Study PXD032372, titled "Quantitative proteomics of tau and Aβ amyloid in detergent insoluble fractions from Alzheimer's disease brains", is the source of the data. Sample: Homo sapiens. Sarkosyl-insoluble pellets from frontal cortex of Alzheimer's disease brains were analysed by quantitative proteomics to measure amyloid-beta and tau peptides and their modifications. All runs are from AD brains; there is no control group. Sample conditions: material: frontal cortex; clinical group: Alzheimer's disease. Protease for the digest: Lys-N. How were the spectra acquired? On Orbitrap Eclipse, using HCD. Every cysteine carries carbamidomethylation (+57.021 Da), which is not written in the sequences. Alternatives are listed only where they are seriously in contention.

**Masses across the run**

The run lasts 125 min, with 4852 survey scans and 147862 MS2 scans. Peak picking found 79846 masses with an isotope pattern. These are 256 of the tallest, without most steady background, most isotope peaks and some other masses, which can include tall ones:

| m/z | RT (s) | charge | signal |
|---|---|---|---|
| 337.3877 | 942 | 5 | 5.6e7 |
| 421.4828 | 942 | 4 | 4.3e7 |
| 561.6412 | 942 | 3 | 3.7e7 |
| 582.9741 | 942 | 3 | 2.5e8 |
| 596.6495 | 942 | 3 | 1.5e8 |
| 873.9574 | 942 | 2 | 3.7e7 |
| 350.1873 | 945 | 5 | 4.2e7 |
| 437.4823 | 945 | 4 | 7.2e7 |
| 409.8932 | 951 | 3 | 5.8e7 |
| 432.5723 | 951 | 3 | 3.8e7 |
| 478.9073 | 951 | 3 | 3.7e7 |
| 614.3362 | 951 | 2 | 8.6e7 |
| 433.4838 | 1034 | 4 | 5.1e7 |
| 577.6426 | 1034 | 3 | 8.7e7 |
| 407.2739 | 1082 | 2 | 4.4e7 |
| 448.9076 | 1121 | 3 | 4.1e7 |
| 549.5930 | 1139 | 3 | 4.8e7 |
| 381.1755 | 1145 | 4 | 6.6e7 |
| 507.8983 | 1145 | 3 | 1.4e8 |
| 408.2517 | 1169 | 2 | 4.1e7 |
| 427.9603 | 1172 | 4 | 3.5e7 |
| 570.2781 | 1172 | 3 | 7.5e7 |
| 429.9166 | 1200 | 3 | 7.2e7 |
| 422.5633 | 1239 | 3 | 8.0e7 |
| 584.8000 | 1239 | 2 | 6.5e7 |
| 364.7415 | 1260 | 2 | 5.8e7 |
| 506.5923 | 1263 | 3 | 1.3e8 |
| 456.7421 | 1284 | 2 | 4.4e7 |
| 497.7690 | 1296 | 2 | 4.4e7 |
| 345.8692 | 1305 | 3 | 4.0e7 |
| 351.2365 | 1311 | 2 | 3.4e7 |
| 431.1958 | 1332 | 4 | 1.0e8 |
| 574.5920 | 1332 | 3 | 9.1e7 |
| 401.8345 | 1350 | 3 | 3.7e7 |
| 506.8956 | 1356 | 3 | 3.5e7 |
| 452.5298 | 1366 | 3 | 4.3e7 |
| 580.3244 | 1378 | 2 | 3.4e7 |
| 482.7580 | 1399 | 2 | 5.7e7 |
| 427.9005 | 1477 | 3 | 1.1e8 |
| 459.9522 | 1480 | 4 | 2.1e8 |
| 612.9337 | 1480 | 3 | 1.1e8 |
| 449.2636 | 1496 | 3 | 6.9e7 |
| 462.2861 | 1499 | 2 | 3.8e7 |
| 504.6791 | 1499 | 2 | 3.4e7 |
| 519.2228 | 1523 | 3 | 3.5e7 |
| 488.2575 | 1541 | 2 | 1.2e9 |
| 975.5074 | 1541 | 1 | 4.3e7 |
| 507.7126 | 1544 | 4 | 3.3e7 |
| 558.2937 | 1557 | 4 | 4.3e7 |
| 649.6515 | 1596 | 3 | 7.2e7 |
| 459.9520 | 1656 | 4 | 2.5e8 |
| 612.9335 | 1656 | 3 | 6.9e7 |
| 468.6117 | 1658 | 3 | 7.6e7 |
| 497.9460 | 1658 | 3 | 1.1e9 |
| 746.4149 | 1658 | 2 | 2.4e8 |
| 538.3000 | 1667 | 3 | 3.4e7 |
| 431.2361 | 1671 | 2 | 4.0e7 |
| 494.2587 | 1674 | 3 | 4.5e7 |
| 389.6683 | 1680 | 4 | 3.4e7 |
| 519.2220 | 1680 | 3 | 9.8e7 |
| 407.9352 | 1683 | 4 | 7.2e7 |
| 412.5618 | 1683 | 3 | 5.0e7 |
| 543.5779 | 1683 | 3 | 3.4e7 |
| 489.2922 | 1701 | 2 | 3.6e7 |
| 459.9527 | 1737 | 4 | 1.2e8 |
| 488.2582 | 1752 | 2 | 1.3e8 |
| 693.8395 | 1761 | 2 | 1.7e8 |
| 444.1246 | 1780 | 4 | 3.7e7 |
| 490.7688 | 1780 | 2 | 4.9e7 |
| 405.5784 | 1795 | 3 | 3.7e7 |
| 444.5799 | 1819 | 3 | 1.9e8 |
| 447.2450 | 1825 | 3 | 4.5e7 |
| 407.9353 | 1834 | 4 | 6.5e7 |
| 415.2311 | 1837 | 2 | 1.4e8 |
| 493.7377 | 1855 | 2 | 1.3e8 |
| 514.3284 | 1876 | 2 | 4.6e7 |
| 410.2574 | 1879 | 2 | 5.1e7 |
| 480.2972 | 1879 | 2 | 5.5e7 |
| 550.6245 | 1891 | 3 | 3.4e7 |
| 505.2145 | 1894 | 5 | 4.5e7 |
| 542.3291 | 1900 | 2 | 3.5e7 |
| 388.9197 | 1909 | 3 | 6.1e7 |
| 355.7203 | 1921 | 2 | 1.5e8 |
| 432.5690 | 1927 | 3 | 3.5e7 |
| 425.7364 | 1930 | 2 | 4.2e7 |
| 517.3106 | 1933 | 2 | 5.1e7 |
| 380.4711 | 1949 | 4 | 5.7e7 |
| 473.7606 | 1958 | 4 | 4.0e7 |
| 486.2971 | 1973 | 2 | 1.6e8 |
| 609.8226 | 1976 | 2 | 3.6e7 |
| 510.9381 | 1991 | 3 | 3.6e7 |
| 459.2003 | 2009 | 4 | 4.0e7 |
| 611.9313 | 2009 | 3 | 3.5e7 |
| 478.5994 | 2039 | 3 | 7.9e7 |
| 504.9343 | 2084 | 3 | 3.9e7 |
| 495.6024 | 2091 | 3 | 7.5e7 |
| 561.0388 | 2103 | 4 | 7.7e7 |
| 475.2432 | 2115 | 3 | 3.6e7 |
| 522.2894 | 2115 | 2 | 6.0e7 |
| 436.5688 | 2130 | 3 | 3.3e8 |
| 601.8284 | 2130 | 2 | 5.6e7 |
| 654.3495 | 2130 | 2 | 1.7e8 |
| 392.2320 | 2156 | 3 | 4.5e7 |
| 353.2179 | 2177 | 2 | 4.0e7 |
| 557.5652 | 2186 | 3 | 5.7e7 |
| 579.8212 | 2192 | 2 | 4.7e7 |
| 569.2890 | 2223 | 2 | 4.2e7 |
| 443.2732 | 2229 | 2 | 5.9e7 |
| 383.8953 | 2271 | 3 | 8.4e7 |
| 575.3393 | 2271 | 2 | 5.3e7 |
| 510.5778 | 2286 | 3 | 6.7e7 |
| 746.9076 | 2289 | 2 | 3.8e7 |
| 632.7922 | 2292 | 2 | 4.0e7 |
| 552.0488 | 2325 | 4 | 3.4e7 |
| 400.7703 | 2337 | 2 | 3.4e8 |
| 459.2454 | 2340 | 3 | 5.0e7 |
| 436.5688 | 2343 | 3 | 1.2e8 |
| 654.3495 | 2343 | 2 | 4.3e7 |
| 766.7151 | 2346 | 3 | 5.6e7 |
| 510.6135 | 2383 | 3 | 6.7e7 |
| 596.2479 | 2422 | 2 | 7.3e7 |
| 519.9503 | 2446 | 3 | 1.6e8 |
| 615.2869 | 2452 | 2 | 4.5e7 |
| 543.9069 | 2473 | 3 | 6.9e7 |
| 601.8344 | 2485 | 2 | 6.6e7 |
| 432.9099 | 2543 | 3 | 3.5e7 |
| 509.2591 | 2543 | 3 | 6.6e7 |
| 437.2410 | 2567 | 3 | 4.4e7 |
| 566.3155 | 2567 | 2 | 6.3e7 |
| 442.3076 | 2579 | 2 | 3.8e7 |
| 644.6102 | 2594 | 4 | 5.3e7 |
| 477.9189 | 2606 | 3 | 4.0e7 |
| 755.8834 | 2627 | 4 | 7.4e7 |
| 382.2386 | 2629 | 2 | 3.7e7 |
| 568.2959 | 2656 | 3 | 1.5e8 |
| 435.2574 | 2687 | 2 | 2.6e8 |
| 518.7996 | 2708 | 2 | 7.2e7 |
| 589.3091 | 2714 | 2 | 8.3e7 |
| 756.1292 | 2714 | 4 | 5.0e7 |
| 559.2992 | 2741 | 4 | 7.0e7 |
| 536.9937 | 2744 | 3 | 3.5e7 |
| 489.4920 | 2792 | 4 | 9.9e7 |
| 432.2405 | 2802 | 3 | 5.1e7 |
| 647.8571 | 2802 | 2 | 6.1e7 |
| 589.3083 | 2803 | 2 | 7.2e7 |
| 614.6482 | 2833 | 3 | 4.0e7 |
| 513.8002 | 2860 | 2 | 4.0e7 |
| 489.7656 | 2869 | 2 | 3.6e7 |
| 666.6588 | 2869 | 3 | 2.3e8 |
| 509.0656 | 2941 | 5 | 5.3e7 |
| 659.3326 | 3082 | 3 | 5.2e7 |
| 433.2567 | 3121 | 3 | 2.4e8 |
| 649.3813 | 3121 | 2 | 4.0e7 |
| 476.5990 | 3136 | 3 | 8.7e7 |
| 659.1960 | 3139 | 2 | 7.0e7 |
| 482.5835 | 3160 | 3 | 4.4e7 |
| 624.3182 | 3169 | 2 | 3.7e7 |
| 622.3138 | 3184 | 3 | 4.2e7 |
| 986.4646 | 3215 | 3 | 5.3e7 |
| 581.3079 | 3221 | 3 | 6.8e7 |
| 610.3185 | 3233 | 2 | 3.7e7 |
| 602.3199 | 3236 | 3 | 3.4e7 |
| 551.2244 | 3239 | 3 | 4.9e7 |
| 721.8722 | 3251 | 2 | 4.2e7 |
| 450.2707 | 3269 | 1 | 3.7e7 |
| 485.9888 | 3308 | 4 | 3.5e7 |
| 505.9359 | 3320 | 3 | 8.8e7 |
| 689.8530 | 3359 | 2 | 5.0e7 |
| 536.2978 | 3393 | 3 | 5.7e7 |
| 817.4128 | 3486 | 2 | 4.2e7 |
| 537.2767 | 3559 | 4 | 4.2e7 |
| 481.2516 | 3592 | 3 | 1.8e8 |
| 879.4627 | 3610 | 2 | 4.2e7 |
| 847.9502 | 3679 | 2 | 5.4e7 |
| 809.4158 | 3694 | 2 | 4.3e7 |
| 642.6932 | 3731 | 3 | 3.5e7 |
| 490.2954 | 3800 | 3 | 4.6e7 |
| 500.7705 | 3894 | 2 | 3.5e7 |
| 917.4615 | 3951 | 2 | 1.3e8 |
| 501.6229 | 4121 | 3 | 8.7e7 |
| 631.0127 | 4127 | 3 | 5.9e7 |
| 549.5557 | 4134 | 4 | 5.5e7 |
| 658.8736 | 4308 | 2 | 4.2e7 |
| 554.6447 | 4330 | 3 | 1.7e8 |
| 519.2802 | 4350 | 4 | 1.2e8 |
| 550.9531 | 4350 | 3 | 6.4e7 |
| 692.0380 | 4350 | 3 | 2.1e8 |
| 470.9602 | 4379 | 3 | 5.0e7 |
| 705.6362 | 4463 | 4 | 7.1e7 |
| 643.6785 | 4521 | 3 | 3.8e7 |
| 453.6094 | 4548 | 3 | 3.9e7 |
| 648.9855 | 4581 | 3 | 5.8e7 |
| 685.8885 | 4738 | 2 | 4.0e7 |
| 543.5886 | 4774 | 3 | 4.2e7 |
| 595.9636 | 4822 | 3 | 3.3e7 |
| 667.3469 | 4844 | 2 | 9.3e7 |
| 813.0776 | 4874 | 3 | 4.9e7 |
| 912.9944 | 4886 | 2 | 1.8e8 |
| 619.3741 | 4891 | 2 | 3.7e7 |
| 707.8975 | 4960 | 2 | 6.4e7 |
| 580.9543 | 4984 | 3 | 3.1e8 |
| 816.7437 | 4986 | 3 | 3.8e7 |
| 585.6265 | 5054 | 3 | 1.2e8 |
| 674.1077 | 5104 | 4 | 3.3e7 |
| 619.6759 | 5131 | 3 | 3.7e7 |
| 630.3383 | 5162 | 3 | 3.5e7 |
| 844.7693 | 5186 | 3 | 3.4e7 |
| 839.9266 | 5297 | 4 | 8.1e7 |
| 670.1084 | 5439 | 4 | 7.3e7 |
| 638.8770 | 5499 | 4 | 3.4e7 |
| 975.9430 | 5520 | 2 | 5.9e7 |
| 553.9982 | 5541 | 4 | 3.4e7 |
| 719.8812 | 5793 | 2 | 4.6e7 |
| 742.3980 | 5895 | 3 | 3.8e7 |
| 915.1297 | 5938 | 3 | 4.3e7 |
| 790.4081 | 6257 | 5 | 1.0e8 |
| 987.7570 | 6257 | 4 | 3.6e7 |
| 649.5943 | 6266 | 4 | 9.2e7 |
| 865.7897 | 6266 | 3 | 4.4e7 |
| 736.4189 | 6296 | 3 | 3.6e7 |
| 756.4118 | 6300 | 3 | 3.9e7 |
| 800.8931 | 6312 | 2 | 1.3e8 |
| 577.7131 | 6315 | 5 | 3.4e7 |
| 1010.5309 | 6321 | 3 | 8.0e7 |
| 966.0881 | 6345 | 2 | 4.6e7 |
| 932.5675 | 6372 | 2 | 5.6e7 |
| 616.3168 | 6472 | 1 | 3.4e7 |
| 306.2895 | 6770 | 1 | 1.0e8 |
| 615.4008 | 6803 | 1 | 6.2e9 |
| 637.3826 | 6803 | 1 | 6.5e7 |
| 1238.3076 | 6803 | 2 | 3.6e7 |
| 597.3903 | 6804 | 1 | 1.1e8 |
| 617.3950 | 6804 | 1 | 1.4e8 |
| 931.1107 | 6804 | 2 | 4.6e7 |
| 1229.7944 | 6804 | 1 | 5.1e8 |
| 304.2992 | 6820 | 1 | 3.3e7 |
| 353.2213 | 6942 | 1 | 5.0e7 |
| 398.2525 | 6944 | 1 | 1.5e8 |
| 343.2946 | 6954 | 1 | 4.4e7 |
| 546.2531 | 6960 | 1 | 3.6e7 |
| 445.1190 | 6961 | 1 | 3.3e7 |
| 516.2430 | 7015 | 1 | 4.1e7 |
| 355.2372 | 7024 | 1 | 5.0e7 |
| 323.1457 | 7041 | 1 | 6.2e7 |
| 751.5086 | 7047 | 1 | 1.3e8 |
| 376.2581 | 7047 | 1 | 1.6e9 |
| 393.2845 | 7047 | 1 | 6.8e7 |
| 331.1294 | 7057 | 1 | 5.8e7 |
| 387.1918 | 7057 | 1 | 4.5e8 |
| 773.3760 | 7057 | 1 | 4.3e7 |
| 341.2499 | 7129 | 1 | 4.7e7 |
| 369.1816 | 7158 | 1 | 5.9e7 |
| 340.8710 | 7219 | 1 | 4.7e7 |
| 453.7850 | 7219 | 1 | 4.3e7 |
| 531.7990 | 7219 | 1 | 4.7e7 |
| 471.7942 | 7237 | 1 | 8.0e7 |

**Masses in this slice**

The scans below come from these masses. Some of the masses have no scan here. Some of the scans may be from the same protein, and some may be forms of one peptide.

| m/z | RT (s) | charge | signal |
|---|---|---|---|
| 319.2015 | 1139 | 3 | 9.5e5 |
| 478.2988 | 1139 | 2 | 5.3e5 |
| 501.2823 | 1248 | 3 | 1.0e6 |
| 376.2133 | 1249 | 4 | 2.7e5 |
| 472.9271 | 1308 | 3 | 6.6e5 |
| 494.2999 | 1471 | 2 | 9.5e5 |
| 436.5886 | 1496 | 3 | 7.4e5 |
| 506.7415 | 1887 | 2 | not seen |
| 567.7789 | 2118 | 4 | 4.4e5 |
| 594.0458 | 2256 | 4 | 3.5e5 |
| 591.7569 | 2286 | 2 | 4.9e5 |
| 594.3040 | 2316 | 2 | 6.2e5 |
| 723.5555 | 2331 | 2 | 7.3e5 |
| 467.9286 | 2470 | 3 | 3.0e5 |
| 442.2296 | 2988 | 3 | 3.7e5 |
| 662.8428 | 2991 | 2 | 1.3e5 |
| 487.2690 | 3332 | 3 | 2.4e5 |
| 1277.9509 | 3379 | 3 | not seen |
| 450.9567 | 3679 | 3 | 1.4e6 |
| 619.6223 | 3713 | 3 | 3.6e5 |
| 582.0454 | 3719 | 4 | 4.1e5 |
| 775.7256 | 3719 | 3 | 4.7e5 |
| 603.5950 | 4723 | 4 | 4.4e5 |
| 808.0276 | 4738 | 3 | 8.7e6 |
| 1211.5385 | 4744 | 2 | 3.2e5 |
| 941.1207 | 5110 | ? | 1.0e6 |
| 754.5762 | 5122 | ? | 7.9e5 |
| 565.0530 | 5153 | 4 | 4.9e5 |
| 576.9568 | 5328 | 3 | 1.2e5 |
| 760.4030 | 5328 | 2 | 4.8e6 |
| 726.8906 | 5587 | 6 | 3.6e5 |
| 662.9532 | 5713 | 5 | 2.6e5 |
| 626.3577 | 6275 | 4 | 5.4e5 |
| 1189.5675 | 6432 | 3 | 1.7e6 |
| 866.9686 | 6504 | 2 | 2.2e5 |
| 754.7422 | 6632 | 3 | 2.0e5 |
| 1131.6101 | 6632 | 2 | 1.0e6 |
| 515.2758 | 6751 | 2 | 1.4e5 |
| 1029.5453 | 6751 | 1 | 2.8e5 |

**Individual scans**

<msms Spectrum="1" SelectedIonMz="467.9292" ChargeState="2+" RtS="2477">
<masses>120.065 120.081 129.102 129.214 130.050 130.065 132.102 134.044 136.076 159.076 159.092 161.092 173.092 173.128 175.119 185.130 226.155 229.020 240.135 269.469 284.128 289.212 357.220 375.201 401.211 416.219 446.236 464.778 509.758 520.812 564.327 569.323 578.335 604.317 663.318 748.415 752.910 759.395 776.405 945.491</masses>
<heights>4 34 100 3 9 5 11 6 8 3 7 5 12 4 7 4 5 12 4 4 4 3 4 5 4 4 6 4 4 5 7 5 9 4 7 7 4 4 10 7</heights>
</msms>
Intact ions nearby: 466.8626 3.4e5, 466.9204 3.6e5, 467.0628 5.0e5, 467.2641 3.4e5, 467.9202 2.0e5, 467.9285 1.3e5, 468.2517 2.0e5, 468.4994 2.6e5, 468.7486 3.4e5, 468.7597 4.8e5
Peptide matches: no reliable match

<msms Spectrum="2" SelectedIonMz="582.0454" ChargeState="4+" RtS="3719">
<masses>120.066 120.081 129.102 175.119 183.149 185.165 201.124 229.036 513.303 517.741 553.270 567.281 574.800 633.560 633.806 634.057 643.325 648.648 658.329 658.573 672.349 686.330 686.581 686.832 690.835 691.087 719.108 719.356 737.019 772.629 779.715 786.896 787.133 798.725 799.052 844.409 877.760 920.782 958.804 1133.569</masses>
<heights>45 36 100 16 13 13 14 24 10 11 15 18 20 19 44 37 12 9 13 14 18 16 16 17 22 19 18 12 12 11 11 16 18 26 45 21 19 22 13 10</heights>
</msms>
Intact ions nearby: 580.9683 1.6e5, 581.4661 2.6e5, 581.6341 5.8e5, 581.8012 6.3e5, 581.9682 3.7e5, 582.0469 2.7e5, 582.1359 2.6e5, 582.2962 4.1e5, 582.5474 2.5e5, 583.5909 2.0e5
Peptide matches:
1) KAAFERESDVPLKTEEFEVT - 60%
2) something unlisted - 40%
Source protein: Myeloid-derived growth factor (MYDGF, Q969H8), if the peptide is right
Labelled peaks:
120.066: y1
120.081: immonium F
201.124: y2-H2O
517.741: b9(2+)
567.281: b10(2+)
672.349: b12(2+)
1133.569: b10

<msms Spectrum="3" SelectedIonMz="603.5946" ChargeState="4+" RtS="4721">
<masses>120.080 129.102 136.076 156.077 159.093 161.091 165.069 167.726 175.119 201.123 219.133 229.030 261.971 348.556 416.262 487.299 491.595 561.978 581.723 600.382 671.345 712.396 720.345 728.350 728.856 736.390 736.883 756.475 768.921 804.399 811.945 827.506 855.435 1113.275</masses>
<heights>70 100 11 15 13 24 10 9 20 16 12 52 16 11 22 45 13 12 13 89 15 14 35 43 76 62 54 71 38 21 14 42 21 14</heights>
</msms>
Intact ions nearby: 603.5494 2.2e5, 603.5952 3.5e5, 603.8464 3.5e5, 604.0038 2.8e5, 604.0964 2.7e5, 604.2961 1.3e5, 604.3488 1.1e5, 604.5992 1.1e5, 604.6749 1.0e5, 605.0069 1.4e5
Peptide matches:
1) KTKVIESTQGLGNDLAGVLALQR - 90%
Source protein: Spectrin beta chain, non-erythrocytic 2 (SPTBN2, O15020)
Labelled peaks:
175.119: y1
416.262: y3
487.299: y4
600.382: y5
736.390: b14(2+)
756.475: y7
827.506: y8

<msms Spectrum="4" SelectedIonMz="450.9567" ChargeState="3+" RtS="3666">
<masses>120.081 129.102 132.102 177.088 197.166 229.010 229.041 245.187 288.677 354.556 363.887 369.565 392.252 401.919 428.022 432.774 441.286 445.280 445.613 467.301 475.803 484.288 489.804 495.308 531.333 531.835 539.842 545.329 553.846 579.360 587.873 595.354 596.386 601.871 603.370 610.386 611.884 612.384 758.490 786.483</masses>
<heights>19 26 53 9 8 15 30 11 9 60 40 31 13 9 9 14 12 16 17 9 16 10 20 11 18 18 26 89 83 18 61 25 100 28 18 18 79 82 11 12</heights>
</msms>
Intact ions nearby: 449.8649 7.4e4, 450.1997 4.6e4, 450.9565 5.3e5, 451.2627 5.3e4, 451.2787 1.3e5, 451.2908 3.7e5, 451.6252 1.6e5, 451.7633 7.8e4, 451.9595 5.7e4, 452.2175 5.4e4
Peptide matches:
1) KLRVDIRPQLL - 99%
Source protein: Heterochromatin protein 1-binding protein 3 (HP1BP3, Q5SSJ5)
Labelled peaks:
132.102: y1
245.187: y2
432.774: b7-NH3(2+)
441.286: b7(2+)
445.280: p-NH3(3+)
445.613: p-NH3(3+) isotope
484.288: int. LRVD
545.329: b9-NH3(2+)
553.846: b9(2+)
595.354: b5-NH3
601.871: b10-NH3(2+)
603.370: y10-NH3(2+)
610.386: b10(2+)
611.884: y10(2+)
612.384: b5

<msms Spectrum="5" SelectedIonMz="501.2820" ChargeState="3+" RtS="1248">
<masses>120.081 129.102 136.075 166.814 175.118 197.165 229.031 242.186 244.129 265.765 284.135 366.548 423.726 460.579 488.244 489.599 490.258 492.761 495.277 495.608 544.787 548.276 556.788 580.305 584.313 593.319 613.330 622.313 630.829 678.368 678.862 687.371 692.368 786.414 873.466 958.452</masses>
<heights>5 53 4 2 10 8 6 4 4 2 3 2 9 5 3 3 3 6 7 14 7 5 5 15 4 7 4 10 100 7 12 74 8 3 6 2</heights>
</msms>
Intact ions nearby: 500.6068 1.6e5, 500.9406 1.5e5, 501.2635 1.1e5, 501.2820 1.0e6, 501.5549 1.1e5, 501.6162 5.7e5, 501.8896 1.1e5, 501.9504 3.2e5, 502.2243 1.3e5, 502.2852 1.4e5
Peptide matches:
1) KLTALEEREKER - 99%
Source protein: Spectrin beta chain, non-erythrocytic 2 (SPTBN2, O15020)
Labelled peaks:
175.118: y1
242.186: b2
423.726: y6(2+)
488.244: y7(2+)
495.277: p-H2O(3+)
495.608: p-NH3(3+)
544.787: y8(2+)
580.305: y9(2+)
622.313: y10-NH3(2+)
630.829: y10(2+)
678.368: y11-H2O(2+)
678.862: y11-NH3(2+)
687.371: y11(2+)
958.452: y7-NH3

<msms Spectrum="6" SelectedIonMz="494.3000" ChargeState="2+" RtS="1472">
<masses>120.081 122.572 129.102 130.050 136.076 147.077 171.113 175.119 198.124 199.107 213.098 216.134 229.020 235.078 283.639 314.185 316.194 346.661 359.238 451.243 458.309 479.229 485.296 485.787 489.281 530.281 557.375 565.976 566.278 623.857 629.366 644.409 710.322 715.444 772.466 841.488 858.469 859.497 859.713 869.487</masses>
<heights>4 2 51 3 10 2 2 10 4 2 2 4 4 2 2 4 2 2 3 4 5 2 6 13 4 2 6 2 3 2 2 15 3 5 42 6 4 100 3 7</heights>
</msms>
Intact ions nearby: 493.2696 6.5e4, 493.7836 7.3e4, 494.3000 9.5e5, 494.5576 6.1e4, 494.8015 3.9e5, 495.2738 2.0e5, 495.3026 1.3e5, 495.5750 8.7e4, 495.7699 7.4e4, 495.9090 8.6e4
Peptide matches:
1) KSGASVVAIR - 99%
Source protein: Heterochromatin protein 1-binding protein 3 (HP1BP3, Q5SSJ5)
Labelled peaks:
171.113: int. VA
175.119: y1
198.124: b2-H2O
199.107: b2-NH3
216.134: b2
359.238: y3
458.309: y4
485.296: p-H2O(2+)
485.787: p-NH3(2+)
557.375: y5
629.366: b7
644.409: y6
715.444: y7
772.466: y8
841.488: y9-H2O
859.497: y9

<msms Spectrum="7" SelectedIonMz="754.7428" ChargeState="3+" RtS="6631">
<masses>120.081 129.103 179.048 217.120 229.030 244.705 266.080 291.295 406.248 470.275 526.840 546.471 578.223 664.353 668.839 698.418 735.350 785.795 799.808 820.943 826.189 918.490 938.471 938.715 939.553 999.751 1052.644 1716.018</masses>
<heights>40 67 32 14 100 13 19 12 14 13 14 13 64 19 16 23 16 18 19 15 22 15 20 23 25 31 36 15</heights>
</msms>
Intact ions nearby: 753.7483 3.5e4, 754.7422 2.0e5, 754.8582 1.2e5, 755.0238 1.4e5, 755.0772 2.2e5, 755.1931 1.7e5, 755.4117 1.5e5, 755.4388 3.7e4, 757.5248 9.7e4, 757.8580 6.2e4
Peptide matches:
1) KIQASGILQLFASLLTPQSSC - 90%
Source protein: Rap1 GTPase-GDP dissociation stimulator 1 (RAP1GDS1, P52306)
Labelled peaks:
120.081: immonium F
179.048: y1
266.080: y2
578.223: y5
698.418: b7
939.553: b9
1052.644: b10

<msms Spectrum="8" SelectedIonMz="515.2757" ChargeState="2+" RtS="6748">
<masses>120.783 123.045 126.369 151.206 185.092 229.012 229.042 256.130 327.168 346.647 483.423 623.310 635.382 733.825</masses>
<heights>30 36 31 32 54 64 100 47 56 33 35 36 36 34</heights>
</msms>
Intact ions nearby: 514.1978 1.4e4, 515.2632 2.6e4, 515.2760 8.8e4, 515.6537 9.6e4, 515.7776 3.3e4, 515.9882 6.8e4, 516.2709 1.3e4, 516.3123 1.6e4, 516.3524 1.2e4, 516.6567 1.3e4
Peptide matches:
1) [+42.0106]-AAAAELSLLE - 90%
Source protein: Eukaryotic translation elongation factor 1 epsilon-1 (EEF1E1, O43324)
Labelled peaks:
185.092: b2
256.130: b3
327.168: b4

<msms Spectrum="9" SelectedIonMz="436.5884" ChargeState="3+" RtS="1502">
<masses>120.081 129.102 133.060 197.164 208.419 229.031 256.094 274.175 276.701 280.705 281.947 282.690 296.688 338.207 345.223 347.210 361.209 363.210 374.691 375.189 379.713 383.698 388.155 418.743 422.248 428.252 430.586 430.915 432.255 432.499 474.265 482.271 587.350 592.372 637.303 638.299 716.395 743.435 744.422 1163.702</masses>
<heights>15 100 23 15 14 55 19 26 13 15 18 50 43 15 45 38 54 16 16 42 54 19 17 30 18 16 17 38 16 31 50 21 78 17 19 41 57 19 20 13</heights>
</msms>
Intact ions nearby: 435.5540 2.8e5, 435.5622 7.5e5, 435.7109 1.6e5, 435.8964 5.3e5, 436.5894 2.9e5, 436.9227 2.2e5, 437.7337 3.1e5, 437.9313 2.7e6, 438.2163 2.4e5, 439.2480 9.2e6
Peptide matches:
1) KRLGHELELRG - 90%
Source protein: Spectrin beta chain, non-erythrocytic 2 (SPTBN2, O15020)
Labelled peaks:
296.688: b5(2+)
345.223: y3
361.209: b6(2+)
430.586: p-H2O(3+)
430.915: p-NH3(3+)
474.265: y4
482.271: b8(2+)
587.350: y5
592.372: b5
716.395: y6

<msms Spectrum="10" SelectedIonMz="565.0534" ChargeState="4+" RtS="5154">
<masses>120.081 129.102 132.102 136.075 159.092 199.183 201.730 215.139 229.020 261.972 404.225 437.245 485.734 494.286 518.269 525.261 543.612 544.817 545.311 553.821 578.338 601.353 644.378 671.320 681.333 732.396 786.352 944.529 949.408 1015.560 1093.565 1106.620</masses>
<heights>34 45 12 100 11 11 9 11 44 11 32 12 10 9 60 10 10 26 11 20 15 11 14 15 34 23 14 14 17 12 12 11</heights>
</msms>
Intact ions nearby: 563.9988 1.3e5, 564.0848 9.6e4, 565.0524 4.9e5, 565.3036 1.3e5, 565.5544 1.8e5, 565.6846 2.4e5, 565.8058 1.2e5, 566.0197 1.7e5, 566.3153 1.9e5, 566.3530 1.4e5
Peptide matches:
1) KNVVHQLSVTLEDLYNGATR - 90%
Source protein: DnaJ homolog subfamily A member 1 (DNAJA1, P31689)
Labelled peaks:
136.075: immonium Y
215.139: int. TL
404.225: y4
494.286: b9-H2O(2+)
518.269: y5
544.817: b10-H2O(2+)
545.311: b10-NH3(2+)
553.821: b10(2+)
578.338: b5
601.353: b11-H2O(2+)
681.333: y6
732.396: b13(2+)
1106.620: b10

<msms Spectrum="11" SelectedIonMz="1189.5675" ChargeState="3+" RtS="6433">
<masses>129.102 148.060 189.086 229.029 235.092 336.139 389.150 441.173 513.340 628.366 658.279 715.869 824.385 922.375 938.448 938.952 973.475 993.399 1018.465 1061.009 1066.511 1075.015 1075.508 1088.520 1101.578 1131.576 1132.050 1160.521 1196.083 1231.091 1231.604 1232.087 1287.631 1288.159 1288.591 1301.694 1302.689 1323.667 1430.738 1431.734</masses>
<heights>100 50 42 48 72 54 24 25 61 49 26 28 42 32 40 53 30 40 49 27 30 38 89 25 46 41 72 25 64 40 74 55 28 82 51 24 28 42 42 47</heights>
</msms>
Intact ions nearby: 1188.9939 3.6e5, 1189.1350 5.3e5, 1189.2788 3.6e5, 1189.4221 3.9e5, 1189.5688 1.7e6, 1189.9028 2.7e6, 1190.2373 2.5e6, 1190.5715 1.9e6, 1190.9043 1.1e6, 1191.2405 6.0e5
Peptide matches:
1) KITAVDKTEDSLEGCLDCLLQALAQNNTETSE - 99%
Source protein: Rap1 GTPase-GDP dissociation stimulator 1 (RAP1GDS1, P52306)
Labelled peaks:
148.060: y1
189.086: int. TS
235.092: y2
336.139: y3
389.150: int. CLD
513.340: b5
628.366: b6
715.869: b13(2+)
824.385: b15(2+)
922.375: y8
938.448: b17(2+)
938.952: b17(2+) isotope
993.399: y9
1018.465: b18(2+)
1066.511: b19-NH3(2+)
1075.015: b19(2+)
1075.508: b19(2+) isotope
1101.578: b10
1160.521: y11-NH3
1231.091: b22(2+)
1287.631: b23(2+)
1301.694: b12
1302.689: b12 isotope
1430.738: b13
1431.734: b13 isotope

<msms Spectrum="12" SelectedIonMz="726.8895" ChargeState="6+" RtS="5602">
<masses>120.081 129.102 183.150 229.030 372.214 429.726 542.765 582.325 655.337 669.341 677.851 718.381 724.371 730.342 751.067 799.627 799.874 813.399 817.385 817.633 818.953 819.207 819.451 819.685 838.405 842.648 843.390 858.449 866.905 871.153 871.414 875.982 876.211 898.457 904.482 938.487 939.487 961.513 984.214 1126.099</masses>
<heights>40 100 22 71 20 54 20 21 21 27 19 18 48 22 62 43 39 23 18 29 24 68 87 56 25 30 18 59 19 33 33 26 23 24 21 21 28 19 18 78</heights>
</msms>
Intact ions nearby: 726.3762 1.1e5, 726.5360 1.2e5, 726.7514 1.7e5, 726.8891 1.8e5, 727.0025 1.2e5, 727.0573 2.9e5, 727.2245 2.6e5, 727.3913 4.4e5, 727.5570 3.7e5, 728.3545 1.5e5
Peptide matches:
1) KNRSSAVDPEPQVKLEDVLPLAFTRLCEPKEASYSLIR - 60%
2) something unlisted - 40%
Source protein: Heterochromatin protein 1-binding protein 3 (HP1BP3, Q5SSJ5), if the peptide is right
Labelled peaks:
120.081: immonium F
372.214: b7(2+)
429.726: b8(2+)
542.765: b10(2+)
582.325: y10(2+)
655.337: b12(2+)
751.067: y19(3+)
858.449: b8
938.487: y8
1126.099: y19(2+)

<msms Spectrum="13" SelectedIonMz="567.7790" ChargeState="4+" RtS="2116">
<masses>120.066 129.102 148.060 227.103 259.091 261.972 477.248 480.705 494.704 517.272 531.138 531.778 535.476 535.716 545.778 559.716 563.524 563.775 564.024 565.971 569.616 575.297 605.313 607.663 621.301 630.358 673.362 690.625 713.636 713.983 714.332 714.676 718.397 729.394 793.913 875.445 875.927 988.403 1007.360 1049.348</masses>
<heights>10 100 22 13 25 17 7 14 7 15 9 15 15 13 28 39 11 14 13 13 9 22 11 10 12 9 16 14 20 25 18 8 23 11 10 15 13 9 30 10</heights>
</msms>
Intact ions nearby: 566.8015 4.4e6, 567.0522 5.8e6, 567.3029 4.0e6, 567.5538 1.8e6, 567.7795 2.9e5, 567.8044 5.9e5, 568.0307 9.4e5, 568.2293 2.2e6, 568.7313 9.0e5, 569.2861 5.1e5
Peptide matches:
1) KDFQYVDRDGKDQGVNVRE - 90%
Source protein: Epsin-1 (EPN1, Q9Y6I3)
Labelled peaks:
148.060: y1
227.103: b2-NH3
517.272: y4
563.524: p-NH3(4+)
563.775: p-NH3(4+) isotope
564.024: p-NH3(4+) 2nd isotope
673.362: y6

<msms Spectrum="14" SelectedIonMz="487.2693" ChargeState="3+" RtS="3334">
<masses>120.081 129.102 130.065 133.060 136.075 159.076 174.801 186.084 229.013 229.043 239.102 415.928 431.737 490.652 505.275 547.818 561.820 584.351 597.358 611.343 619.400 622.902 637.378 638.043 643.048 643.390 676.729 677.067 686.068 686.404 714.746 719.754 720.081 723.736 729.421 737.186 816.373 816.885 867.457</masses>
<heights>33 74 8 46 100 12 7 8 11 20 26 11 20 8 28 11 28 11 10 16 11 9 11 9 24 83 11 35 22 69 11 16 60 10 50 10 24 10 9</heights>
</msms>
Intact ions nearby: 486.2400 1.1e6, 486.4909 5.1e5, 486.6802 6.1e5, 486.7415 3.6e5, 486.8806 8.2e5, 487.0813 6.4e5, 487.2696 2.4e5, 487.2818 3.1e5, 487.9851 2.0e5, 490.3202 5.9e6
Peptide matches:
1) KKPEHELFLVYG - 90%
Source protein: Prolow-density lipoprotein receptor-related protein 1 (LRP1, Q07954)
Labelled peaks:
120.081: immonium F
129.102: b2(2+)
136.075: immonium Y
239.102: y2
431.737: b7(2+)
505.275: b8(2+)
561.820: b9(2+)
611.343: b10(2+)

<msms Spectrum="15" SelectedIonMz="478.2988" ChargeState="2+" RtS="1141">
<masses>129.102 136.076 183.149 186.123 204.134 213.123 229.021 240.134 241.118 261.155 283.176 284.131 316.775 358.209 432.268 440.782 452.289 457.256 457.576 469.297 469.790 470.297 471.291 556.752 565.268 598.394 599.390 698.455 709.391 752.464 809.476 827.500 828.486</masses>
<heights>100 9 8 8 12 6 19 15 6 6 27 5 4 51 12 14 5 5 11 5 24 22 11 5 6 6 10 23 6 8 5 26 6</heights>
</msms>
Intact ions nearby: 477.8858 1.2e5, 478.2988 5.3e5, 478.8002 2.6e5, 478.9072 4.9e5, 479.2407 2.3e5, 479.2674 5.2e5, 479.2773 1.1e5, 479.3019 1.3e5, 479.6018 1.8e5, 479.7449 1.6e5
Peptide matches:
1) KEVKLPGKG - 99%
Source protein: Heterochromatin protein 1-binding protein 3 (HP1BP3, Q5SSJ5)
Labelled peaks:
186.123: y2-H2O
204.134: y2
240.134: b2-H2O
241.118: b2-NH3
261.155: y3
283.176: int. PGK
358.209: y4
432.268: b8-NH3(2+)
440.782: b8(2+)
469.297: p-H2O(2+)
469.790: p-NH3(2+)
470.297: int. EVKL
471.291: y5
598.394: b5
599.390: y6
698.455: y7
752.464: b7
809.476: y8-H2O
827.500: y8

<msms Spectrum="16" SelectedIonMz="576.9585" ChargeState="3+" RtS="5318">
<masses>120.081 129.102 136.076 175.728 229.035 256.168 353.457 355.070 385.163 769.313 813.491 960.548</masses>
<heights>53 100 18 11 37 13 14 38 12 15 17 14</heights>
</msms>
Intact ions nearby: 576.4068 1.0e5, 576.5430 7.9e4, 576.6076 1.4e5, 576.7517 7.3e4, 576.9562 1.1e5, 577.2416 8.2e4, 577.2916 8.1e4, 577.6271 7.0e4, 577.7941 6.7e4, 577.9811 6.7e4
Peptide matches:
1) KLFPDVLFPADSEHN - 60%
2) something unlisted - 40%
Source protein: Mitogen-activated protein kinase 8 (MAPK8, P45983), if the peptide is right
Labelled peaks:
120.081: immonium F
385.163: y7(2+)
769.313: y7
813.491: b7
960.548: b8

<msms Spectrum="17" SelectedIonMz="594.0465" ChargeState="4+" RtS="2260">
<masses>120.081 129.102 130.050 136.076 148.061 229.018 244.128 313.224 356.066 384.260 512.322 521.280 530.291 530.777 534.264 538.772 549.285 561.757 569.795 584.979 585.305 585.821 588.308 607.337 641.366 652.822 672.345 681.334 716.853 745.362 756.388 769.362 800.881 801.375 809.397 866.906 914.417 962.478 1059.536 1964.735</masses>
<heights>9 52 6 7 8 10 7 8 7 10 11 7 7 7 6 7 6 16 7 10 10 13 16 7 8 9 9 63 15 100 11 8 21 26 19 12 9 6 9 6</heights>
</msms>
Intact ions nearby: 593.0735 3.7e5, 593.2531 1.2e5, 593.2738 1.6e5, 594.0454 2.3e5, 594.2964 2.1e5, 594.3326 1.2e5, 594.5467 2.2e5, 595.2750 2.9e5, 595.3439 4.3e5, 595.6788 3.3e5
Peptide matches:
1) KALAQEDQGAGEVERTSRAVEE - 99%
Source protein: Spectrin beta chain, non-erythrocytic 2 (SPTBN2, O15020)
Labelled peaks:
130.050: y1-H2O
148.061: y1
313.224: b3
384.260: b4
512.322: b5
538.772: y9(2+)
585.305: y5-H2O
588.308: y10(2+)
641.366: b6
652.822: y11(2+)
681.334: y12(2+)
716.853: y13(2+)
745.362: y14(2+)
756.388: b7
800.881: y15-NH3(2+)
801.375: y15-NH3(2+) isotope
809.397: y15(2+)
866.906: y16(2+)

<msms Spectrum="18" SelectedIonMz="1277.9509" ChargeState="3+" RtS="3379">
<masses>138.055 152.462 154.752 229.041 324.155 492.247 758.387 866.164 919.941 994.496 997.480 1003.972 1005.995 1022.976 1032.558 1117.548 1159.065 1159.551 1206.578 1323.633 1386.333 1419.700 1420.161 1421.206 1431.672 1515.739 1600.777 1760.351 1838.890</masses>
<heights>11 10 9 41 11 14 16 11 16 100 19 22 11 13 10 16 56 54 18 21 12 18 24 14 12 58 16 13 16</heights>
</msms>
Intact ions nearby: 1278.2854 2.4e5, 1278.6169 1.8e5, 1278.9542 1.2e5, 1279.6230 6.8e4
Peptide matches:
1) KEATADQGSRLESAAPPEPAPEPAPQPDPRPDSQPTP - 60%
2) something unlisted - 40%
Source protein: Proline-rich transmembrane protein 2 (PRRT2, Q7Z6L0), if the peptide is right
Labelled peaks:
324.155: int. PPE
492.247: int. PPEPA
758.387: b15(2+)
919.941: b18(2+)
994.496: y9
997.480: y19(2+)
1159.065: y22(2+)
1206.578: y11
1419.700: b28(2+)
1431.672: y13
1515.739: b15
1838.890: b18

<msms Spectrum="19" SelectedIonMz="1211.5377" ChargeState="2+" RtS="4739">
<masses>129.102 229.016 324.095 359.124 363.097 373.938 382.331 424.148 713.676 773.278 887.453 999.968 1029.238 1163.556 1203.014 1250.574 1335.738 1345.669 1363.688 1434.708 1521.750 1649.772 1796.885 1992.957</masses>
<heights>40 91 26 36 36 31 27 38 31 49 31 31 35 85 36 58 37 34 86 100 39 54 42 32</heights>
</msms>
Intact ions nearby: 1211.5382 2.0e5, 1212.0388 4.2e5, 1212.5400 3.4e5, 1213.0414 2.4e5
Peptide matches:
1) KIKSGEEDFESLASQFSDCSSA - 90%
Source protein: Peptidyl-prolyl cis-trans isomerase NIMA-interacting 1 (PIN1, Q13526)
Labelled peaks:
363.097: int. SDC
424.148: y4
773.278: y7
887.453: b8
999.968: b18(2+)
1163.556: b10
1203.014: p-NH3(2+)
1250.574: b11
1345.669: b12-H2O
1363.688: b12
1434.708: b13
1521.750: b14
1649.772: b15
1796.885: b16

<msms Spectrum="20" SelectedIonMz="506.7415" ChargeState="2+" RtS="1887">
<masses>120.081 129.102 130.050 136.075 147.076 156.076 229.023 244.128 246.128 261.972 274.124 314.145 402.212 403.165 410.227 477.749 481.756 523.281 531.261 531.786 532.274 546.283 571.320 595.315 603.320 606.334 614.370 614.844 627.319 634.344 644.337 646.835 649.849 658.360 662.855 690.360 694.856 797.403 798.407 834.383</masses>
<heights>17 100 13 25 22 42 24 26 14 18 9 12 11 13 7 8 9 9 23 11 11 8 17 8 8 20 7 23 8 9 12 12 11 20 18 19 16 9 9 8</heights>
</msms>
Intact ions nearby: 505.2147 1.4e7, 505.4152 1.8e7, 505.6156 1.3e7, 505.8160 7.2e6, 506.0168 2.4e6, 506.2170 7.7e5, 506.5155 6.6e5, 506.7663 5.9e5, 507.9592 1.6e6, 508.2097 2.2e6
Peptide matches: no reliable match

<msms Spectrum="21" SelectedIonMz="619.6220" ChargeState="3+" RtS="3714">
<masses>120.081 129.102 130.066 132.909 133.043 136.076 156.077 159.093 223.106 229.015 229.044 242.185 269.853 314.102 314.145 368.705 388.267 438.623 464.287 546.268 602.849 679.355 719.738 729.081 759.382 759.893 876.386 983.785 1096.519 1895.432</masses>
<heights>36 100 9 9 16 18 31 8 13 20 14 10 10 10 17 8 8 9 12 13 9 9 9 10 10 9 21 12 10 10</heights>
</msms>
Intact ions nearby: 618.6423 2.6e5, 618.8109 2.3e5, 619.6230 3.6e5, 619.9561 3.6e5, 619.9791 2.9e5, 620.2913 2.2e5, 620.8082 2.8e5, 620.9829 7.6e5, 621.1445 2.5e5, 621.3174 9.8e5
Peptide matches:
1) KLSGCSQDCEDLKIGF - 90%
Source protein: Prolow-density lipoprotein receptor-related protein 1 (LRP1, Q07954)
Labelled peaks:
120.081: immonium F
133.043: immonium C(cam)
223.106: y2
242.185: b2
464.287: y4
546.268: b5
876.386: b8

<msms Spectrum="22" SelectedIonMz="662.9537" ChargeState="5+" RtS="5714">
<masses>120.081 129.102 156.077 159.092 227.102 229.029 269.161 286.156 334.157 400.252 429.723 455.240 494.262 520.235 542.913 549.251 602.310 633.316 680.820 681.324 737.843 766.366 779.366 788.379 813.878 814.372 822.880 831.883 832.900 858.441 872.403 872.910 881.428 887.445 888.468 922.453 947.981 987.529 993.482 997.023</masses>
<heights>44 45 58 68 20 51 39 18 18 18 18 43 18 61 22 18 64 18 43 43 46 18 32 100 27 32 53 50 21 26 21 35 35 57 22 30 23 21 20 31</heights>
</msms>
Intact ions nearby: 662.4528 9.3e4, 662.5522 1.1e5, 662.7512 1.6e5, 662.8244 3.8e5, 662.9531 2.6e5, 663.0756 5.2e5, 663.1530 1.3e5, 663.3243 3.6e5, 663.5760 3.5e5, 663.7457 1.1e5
Peptide matches:
1) KNRSSAVDPEPQVKLEDVLPLAFTRLCEP at M+2 - 60%
2) something unlisted - 40%
Source protein: Heterochromatin protein 1-binding protein 3 (HP1BP3, Q5SSJ5), if the peptide is right
Labelled peaks:
120.081: immonium F
227.102: y2-H2O
429.723: b8(2+)
602.310: y10(2+)
858.441: b8
922.453: y7
993.482: y8
997.023: b18(2+)

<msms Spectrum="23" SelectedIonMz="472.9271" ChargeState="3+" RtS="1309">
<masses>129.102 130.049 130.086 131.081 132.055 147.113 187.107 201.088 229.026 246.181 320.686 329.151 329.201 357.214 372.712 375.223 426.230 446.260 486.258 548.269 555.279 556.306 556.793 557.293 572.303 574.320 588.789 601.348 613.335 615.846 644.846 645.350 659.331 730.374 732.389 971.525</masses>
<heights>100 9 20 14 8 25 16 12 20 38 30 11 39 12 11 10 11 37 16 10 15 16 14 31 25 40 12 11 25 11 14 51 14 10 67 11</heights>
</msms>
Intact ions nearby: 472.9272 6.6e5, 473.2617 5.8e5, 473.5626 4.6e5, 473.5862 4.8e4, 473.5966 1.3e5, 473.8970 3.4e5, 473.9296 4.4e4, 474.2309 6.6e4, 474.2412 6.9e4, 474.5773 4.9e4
Peptide matches:
1) KAKDELSAQAEVK - 99%
Source protein: Spectrin beta chain, non-erythrocytic 2 (SPTBN2, O15020)
Labelled peaks:
129.102: y1-H2O
130.086: y1-NH3
147.113: y1
201.088: int. AE
246.181: y2
357.214: y3-H2O
375.223: y3
426.230: b4-NH3
446.260: y4
486.258: b9(2+)
555.279: b5-NH3
556.306: y5-H2O
557.293: y5-NH3
572.303: b5
574.320: y5
644.846: y12(2+)
645.350: y6
732.389: y7
971.525: b9

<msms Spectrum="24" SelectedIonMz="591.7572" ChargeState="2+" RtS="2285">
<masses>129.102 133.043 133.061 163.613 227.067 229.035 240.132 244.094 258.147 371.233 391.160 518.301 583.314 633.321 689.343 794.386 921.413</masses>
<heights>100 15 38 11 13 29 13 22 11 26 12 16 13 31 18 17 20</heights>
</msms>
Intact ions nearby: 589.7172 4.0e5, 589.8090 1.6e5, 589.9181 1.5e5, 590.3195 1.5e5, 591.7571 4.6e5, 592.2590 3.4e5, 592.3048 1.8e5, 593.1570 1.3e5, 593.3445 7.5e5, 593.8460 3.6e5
Peptide matches:
1) KELFDQCEN - 99%
Source protein: ADP-ribosylation factor-binding protein GGA3 (GGA3, Q9NZ52)
Labelled peaks:
133.043: immonium C(cam)
133.061: y1
240.132: b2-H2O
244.094: y2-H2O
258.147: b2
371.233: b3
391.160: int. FDQ
518.301: b4
633.321: b5
921.413: b7

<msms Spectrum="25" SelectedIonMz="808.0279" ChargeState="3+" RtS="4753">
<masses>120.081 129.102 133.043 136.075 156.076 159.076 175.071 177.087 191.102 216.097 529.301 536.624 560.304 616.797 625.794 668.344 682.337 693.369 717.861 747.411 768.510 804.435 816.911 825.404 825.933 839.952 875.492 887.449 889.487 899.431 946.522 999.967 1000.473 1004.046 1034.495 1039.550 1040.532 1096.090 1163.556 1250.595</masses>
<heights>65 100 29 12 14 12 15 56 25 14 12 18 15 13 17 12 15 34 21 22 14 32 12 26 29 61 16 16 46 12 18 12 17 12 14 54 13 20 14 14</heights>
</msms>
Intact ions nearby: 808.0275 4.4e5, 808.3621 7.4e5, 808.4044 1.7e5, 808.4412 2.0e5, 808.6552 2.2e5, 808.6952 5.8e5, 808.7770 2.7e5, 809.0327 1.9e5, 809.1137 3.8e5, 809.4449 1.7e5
The same neutral mass as scan 19, at another charge and at about the same time. Recurring here: scan 19's b8, b10, b11 and b18(2+).
Peptide matches:
1) KIKSGEEDFESLASQFSDCSSA - 90%
Source protein: Peptidyl-prolyl cis-trans isomerase NIMA-interacting 1 (PIN1, Q13526)
Labelled peaks:
120.081: immonium F
133.043: immonium C(cam)
159.076: y2-H2O
177.087: y2
616.797: b11-H2O(2+)
625.794: b11(2+)
682.337: b12(2+)
717.861: b13(2+)
825.404: b15(2+)
887.449: b8
999.967: b18(2+)
1000.473: b18(2+) isotope
1034.495: b9
1163.556: b10
1250.595: b11

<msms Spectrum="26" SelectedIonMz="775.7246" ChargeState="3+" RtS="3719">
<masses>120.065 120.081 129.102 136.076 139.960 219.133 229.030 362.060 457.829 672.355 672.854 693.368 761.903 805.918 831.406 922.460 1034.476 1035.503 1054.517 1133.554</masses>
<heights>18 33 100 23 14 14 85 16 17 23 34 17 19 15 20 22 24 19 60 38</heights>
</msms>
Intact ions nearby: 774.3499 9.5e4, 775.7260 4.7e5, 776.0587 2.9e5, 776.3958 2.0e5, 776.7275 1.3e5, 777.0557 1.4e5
Peptide matches:
1) KAAFERESDVPLKTEEFEVT - 90%
Source protein: Myeloid-derived growth factor (MYDGF, Q969H8)
Labelled peaks:
120.065: y1
120.081: immonium F
219.133: y2
672.355: b12(2+)
672.854: b12(2+) isotope
1034.476: b9
1054.517: y18-H2O(2+)
1133.554: b10

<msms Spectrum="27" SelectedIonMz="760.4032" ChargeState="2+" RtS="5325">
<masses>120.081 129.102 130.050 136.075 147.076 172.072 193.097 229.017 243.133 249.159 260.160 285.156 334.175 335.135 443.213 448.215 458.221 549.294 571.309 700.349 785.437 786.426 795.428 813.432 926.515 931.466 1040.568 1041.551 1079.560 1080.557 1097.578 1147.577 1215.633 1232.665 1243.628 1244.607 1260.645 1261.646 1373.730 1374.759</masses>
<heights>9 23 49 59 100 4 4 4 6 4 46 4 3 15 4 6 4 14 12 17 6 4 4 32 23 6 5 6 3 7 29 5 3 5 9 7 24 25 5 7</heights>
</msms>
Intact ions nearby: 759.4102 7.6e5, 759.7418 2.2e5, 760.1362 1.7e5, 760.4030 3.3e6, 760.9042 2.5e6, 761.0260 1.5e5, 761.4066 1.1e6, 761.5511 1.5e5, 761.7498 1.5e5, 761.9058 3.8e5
Peptide matches:
1) KEEALELINGYIQ - 99%
Source protein: Peptidyl-prolyl cis-trans isomerase NIMA-interacting 1 (PIN1, Q13526)
Labelled peaks:
130.050: y1-NH3
136.075: immonium Y
147.076: y1
172.072: int. NG
243.133: y2-NH3
260.160: y2
285.156: int. ING
334.175: int. GYI
335.135: int. NGY
443.213: int. EEAL
448.215: int. INGY
458.221: b4
549.294: b10(2+)
571.309: b5
700.349: b6
785.437: a7
795.428: b7-H2O
813.432: b7
926.515: b8
1040.568: b9
1079.560: b10-H2O
1080.557: b10-NH3
1097.578: b10
1243.628: b11-NH3
1260.645: b11
1261.646: b11 isotope
1373.730: b12

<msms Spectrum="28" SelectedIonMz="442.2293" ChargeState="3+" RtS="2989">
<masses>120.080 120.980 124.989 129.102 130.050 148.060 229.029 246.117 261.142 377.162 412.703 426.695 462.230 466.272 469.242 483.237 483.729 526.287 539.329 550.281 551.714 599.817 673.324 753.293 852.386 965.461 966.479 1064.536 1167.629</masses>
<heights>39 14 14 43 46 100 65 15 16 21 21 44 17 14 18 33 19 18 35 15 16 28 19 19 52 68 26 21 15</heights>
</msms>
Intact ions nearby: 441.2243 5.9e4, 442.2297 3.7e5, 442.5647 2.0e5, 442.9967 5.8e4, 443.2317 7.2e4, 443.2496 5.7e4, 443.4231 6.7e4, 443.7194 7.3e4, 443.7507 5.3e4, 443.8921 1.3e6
Peptide matches:
1) KEHDQDVLVLE - 99%
Source protein: Rap guanine nucleotide exchange factor 4 (RAPGEF4, Q8WZA2)
Labelled peaks:
130.050: y1-H2O
148.060: y1
261.142: y2
377.162: b6(2+)
426.695: b7(2+)
483.237: b8(2+)
852.386: b7
965.461: b8
1064.536: b9

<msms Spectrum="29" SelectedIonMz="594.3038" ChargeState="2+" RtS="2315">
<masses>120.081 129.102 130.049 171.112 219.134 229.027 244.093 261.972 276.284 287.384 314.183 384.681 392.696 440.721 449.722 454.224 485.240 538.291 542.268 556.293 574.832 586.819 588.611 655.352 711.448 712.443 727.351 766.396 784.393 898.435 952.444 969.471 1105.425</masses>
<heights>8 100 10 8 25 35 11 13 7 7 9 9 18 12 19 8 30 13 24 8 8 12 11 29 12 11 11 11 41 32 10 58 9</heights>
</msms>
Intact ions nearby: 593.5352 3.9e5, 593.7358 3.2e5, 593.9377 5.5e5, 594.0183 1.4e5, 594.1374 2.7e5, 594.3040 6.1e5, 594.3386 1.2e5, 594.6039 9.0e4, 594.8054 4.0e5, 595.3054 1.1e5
Peptide matches:
1) KNAGGGGLENALS - 99%
Source protein: Immunity-related GTPase family Q protein (IRGQ, Q8WZA9)
Labelled peaks:
171.112: int. GL
219.134: y2
244.093: int. EN
314.183: b3
392.696: b9(2+)
440.721: b10-H2O(2+)
449.722: b10(2+)
542.268: b7
655.352: b8
784.393: b9
898.435: b10
952.444: b11-NH3
969.471: b11

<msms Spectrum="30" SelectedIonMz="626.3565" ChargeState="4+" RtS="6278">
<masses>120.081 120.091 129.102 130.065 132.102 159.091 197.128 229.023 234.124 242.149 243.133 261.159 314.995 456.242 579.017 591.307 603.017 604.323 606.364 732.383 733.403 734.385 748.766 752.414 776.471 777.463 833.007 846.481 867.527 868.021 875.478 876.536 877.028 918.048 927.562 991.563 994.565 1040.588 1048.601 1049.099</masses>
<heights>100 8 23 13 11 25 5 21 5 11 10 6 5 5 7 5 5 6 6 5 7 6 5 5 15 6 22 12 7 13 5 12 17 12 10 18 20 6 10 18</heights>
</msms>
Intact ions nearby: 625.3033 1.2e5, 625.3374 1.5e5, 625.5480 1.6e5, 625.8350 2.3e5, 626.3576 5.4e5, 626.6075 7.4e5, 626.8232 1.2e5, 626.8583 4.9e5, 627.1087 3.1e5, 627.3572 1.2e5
Peptide matches:
1) KLKDLGNLVLRPFGLSTENFQI - 90%
Source protein: Tetratricopeptide repeat protein 1 (TTC1, Q99614)
Labelled peaks:
120.081: immonium F
132.102: y1
242.149: y2-H2O
243.133: y2-NH3
752.414: y13-H2O(2+)
776.471: b14(2+)
833.007: b15(2+)
867.527: b16-H2O(2+)
868.021: b16-NH3(2+)
876.536: b16(2+)
918.048: b17-H2O(2+)
991.563: b18(2+)
1048.601: b19(2+)
1049.099: b19(2+) isotope

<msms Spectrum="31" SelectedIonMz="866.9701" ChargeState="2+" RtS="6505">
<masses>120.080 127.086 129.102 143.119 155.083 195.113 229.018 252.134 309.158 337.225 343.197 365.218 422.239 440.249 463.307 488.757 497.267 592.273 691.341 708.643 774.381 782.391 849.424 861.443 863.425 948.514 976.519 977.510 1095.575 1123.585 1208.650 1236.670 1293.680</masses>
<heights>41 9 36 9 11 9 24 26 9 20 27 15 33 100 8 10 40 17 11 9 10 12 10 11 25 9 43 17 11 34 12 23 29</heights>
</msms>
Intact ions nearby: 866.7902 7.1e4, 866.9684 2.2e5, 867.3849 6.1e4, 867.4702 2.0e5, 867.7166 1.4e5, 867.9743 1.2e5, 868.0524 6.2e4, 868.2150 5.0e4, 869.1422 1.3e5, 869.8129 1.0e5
Peptide matches:
1) PPPQGDVTALFLGPPGLG - 99%
Source protein: Immunity-related GTPase family Q protein (IRGQ, Q8WZA9)
Labelled peaks:
120.080: immonium F
127.086: int. GP-CO
155.083: int. GP
195.113: b2
252.134: int. GPP
309.158: int. GPPG
343.197: y4
365.218: int. LGPP
440.249: y5
497.267: y6
592.273: b6
691.341: b7
774.381: b8-H2O
863.425: b9
948.514: a10
976.519: b10
1095.575: a11
1123.585: b11
1236.670: b12
1293.680: b13

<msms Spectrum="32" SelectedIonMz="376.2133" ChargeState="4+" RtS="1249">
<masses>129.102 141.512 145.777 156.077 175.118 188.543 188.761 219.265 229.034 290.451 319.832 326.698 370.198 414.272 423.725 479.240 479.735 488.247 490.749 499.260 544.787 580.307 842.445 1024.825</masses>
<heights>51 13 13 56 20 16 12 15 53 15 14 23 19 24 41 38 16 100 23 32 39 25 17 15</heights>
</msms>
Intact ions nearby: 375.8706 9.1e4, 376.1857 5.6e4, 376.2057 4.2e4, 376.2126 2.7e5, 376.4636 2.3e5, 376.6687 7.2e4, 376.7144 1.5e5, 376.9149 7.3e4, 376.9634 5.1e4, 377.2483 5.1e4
The same neutral mass as scan 5, at another charge and at about the same time. The peaks in common include that scan's y1, y6(2+), y7(2+), y8(2+) and y9(2+).
Peptide matches:
1) KLTALEEREKER - 90%
Source protein: Spectrin beta chain, non-erythrocytic 2 (SPTBN2, O15020)
Labelled peaks:
175.118: y1
414.272: b4
423.725: y6(2+)
479.240: y7-H2O(2+)
479.735: y7-NH3(2+)
488.247: y7(2+)
544.787: y8(2+)
580.307: y9(2+)

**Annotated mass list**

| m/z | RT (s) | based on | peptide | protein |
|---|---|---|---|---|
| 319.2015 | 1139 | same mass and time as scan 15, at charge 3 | KEVKLPGKG | HP1BP3 |
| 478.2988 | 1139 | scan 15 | KEVKLPGKG | HP1BP3 |
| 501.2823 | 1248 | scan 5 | KLTALEEREKER | SPTBN2 |
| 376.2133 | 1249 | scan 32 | KLTALEEREKER | SPTBN2 |
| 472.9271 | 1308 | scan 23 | KAKDELSAQAEVK | SPTBN2 |
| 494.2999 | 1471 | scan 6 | KSGASVVAIR | HP1BP3 |
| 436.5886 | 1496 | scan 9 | KRLGHELELRG | SPTBN2 |
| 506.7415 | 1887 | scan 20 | unknown | - |
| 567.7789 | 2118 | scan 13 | KDFQYVDRDGKDQGVNVRE | EPN1 |
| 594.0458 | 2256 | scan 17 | KALAQEDQGAGEVERTSRAVEE | SPTBN2 |
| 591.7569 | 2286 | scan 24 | KELFDQCEN | GGA3 |
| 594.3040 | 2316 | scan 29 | KNAGGGGLENALS | IRGQ |
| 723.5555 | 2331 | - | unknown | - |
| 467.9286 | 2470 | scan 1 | unknown | - |
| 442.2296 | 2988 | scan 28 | KEHDQDVLVLE | RAPGEF4 |
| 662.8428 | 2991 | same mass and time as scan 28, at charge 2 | KEHDQDVLVLE | RAPGEF4 |
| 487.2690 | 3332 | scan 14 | KKPEHELFLVYG | LRP1 |
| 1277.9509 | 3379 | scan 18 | KEATADQGSRLESAAPPEPAPEPAPQPDPRPDSQPTP (uncertain) | PRRT2, if the peptide is right |
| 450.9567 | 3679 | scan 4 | KLRVDIRPQLL | HP1BP3 |
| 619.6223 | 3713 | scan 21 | KLSGCSQDCEDLKIGF | LRP1 |
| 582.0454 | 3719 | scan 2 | KAAFERESDVPLKTEEFEVT (uncertain) | MYDGF, if the peptide is right |
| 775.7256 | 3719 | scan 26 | KAAFERESDVPLKTEEFEVT | MYDGF |
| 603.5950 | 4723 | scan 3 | KTKVIESTQGLGNDLAGVLALQR | SPTBN2 |
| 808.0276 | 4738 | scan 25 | KIKSGEEDFESLASQFSDCSSA | PIN1 |
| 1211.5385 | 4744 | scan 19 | KIKSGEEDFESLASQFSDCSSA | PIN1 |
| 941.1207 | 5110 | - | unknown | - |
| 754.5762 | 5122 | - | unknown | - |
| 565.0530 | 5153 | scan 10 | KNVVHQLSVTLEDLYNGATR | DNAJA1 |
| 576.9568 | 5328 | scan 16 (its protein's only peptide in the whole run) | KLFPDVLFPADSEHN (uncertain) | MAPK8, if the peptide is right (rests on one peptide) |
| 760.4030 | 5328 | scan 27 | KEEALELINGYIQ | PIN1 |
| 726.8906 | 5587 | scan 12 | KNRSSAVDPEPQVKLEDVLPLAFTRLCEPKEASYSLIR (uncertain) | HP1BP3, if the peptide is right |
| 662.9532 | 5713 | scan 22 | KNRSSAVDPEPQVKLEDVLPLAFTRLCEP at M+2 (uncertain) | HP1BP3, if the peptide is right |
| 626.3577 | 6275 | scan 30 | KLKDLGNLVLRPFGLSTENFQI | TTC1 |
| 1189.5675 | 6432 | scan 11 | KITAVDKTEDSLEGCLDCLLQALAQNNTETSE | RAP1GDS1 |
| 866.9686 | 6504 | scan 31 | PPPQGDVTALFLGPPGLG | IRGQ |
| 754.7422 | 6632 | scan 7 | KIQASGILQLFASLLTPQSSC | RAP1GDS1 |
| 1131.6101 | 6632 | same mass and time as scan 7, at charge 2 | KIQASGILQLFASLLTPQSSC | RAP1GDS1 |
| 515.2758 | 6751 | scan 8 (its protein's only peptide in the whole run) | [+42.0106]-AAAAELSLLE | EEF1E1 (rests on one peptide) |
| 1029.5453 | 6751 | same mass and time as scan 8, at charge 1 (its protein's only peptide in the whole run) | [+42.0106]-AAAAELSLLE | EEF1E1 (rests on one peptide) |

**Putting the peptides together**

- Scans 3, 5, 9, 17, 23 and 32: 5 peptides of Spectrin beta chain, non-erythrocytic 2 (SPTBN2, O15020). These scans cover residues 977-999, 1447-1468, 1571-1581, 1616-1628 and 2074-2085 of its 2390 residues.
- Scans 4, 6 and 15: 3 peptides of Heterochromatin protein 1-binding protein 3 (HP1BP3, Q5SSJ5). These scans cover residues 175-184, 291-301 and 533-541 of its 553 residues. Scans 12 and 22 may belong here too.
- Scans 7 and 11: 2 peptides of Rap1 GTPase-GDP dissociation stimulator 1 (RAP1GDS1, P52306). These scans cover residues 12-64 of its 607 residues.
- Scans 14 and 21: 2 peptides of Prolow-density lipoprotein receptor-related protein 1 (LRP1, Q07954). These scans cover residues 520-531 and 2948-2963 of its 4544 residues.
- Scans 19, 25 and 27: 2 peptides of Peptidyl-prolyl cis-trans isomerase NIMA-interacting 1 (PIN1, Q13526). These scans cover residues 82-116 of its 163 residues.
- Scans 29 and 31: 2 peptides of Immunity-related GTPase family Q protein (IRGQ, Q8WZA9). These scans cover residues 2-19 and 355-367 of its 623 residues.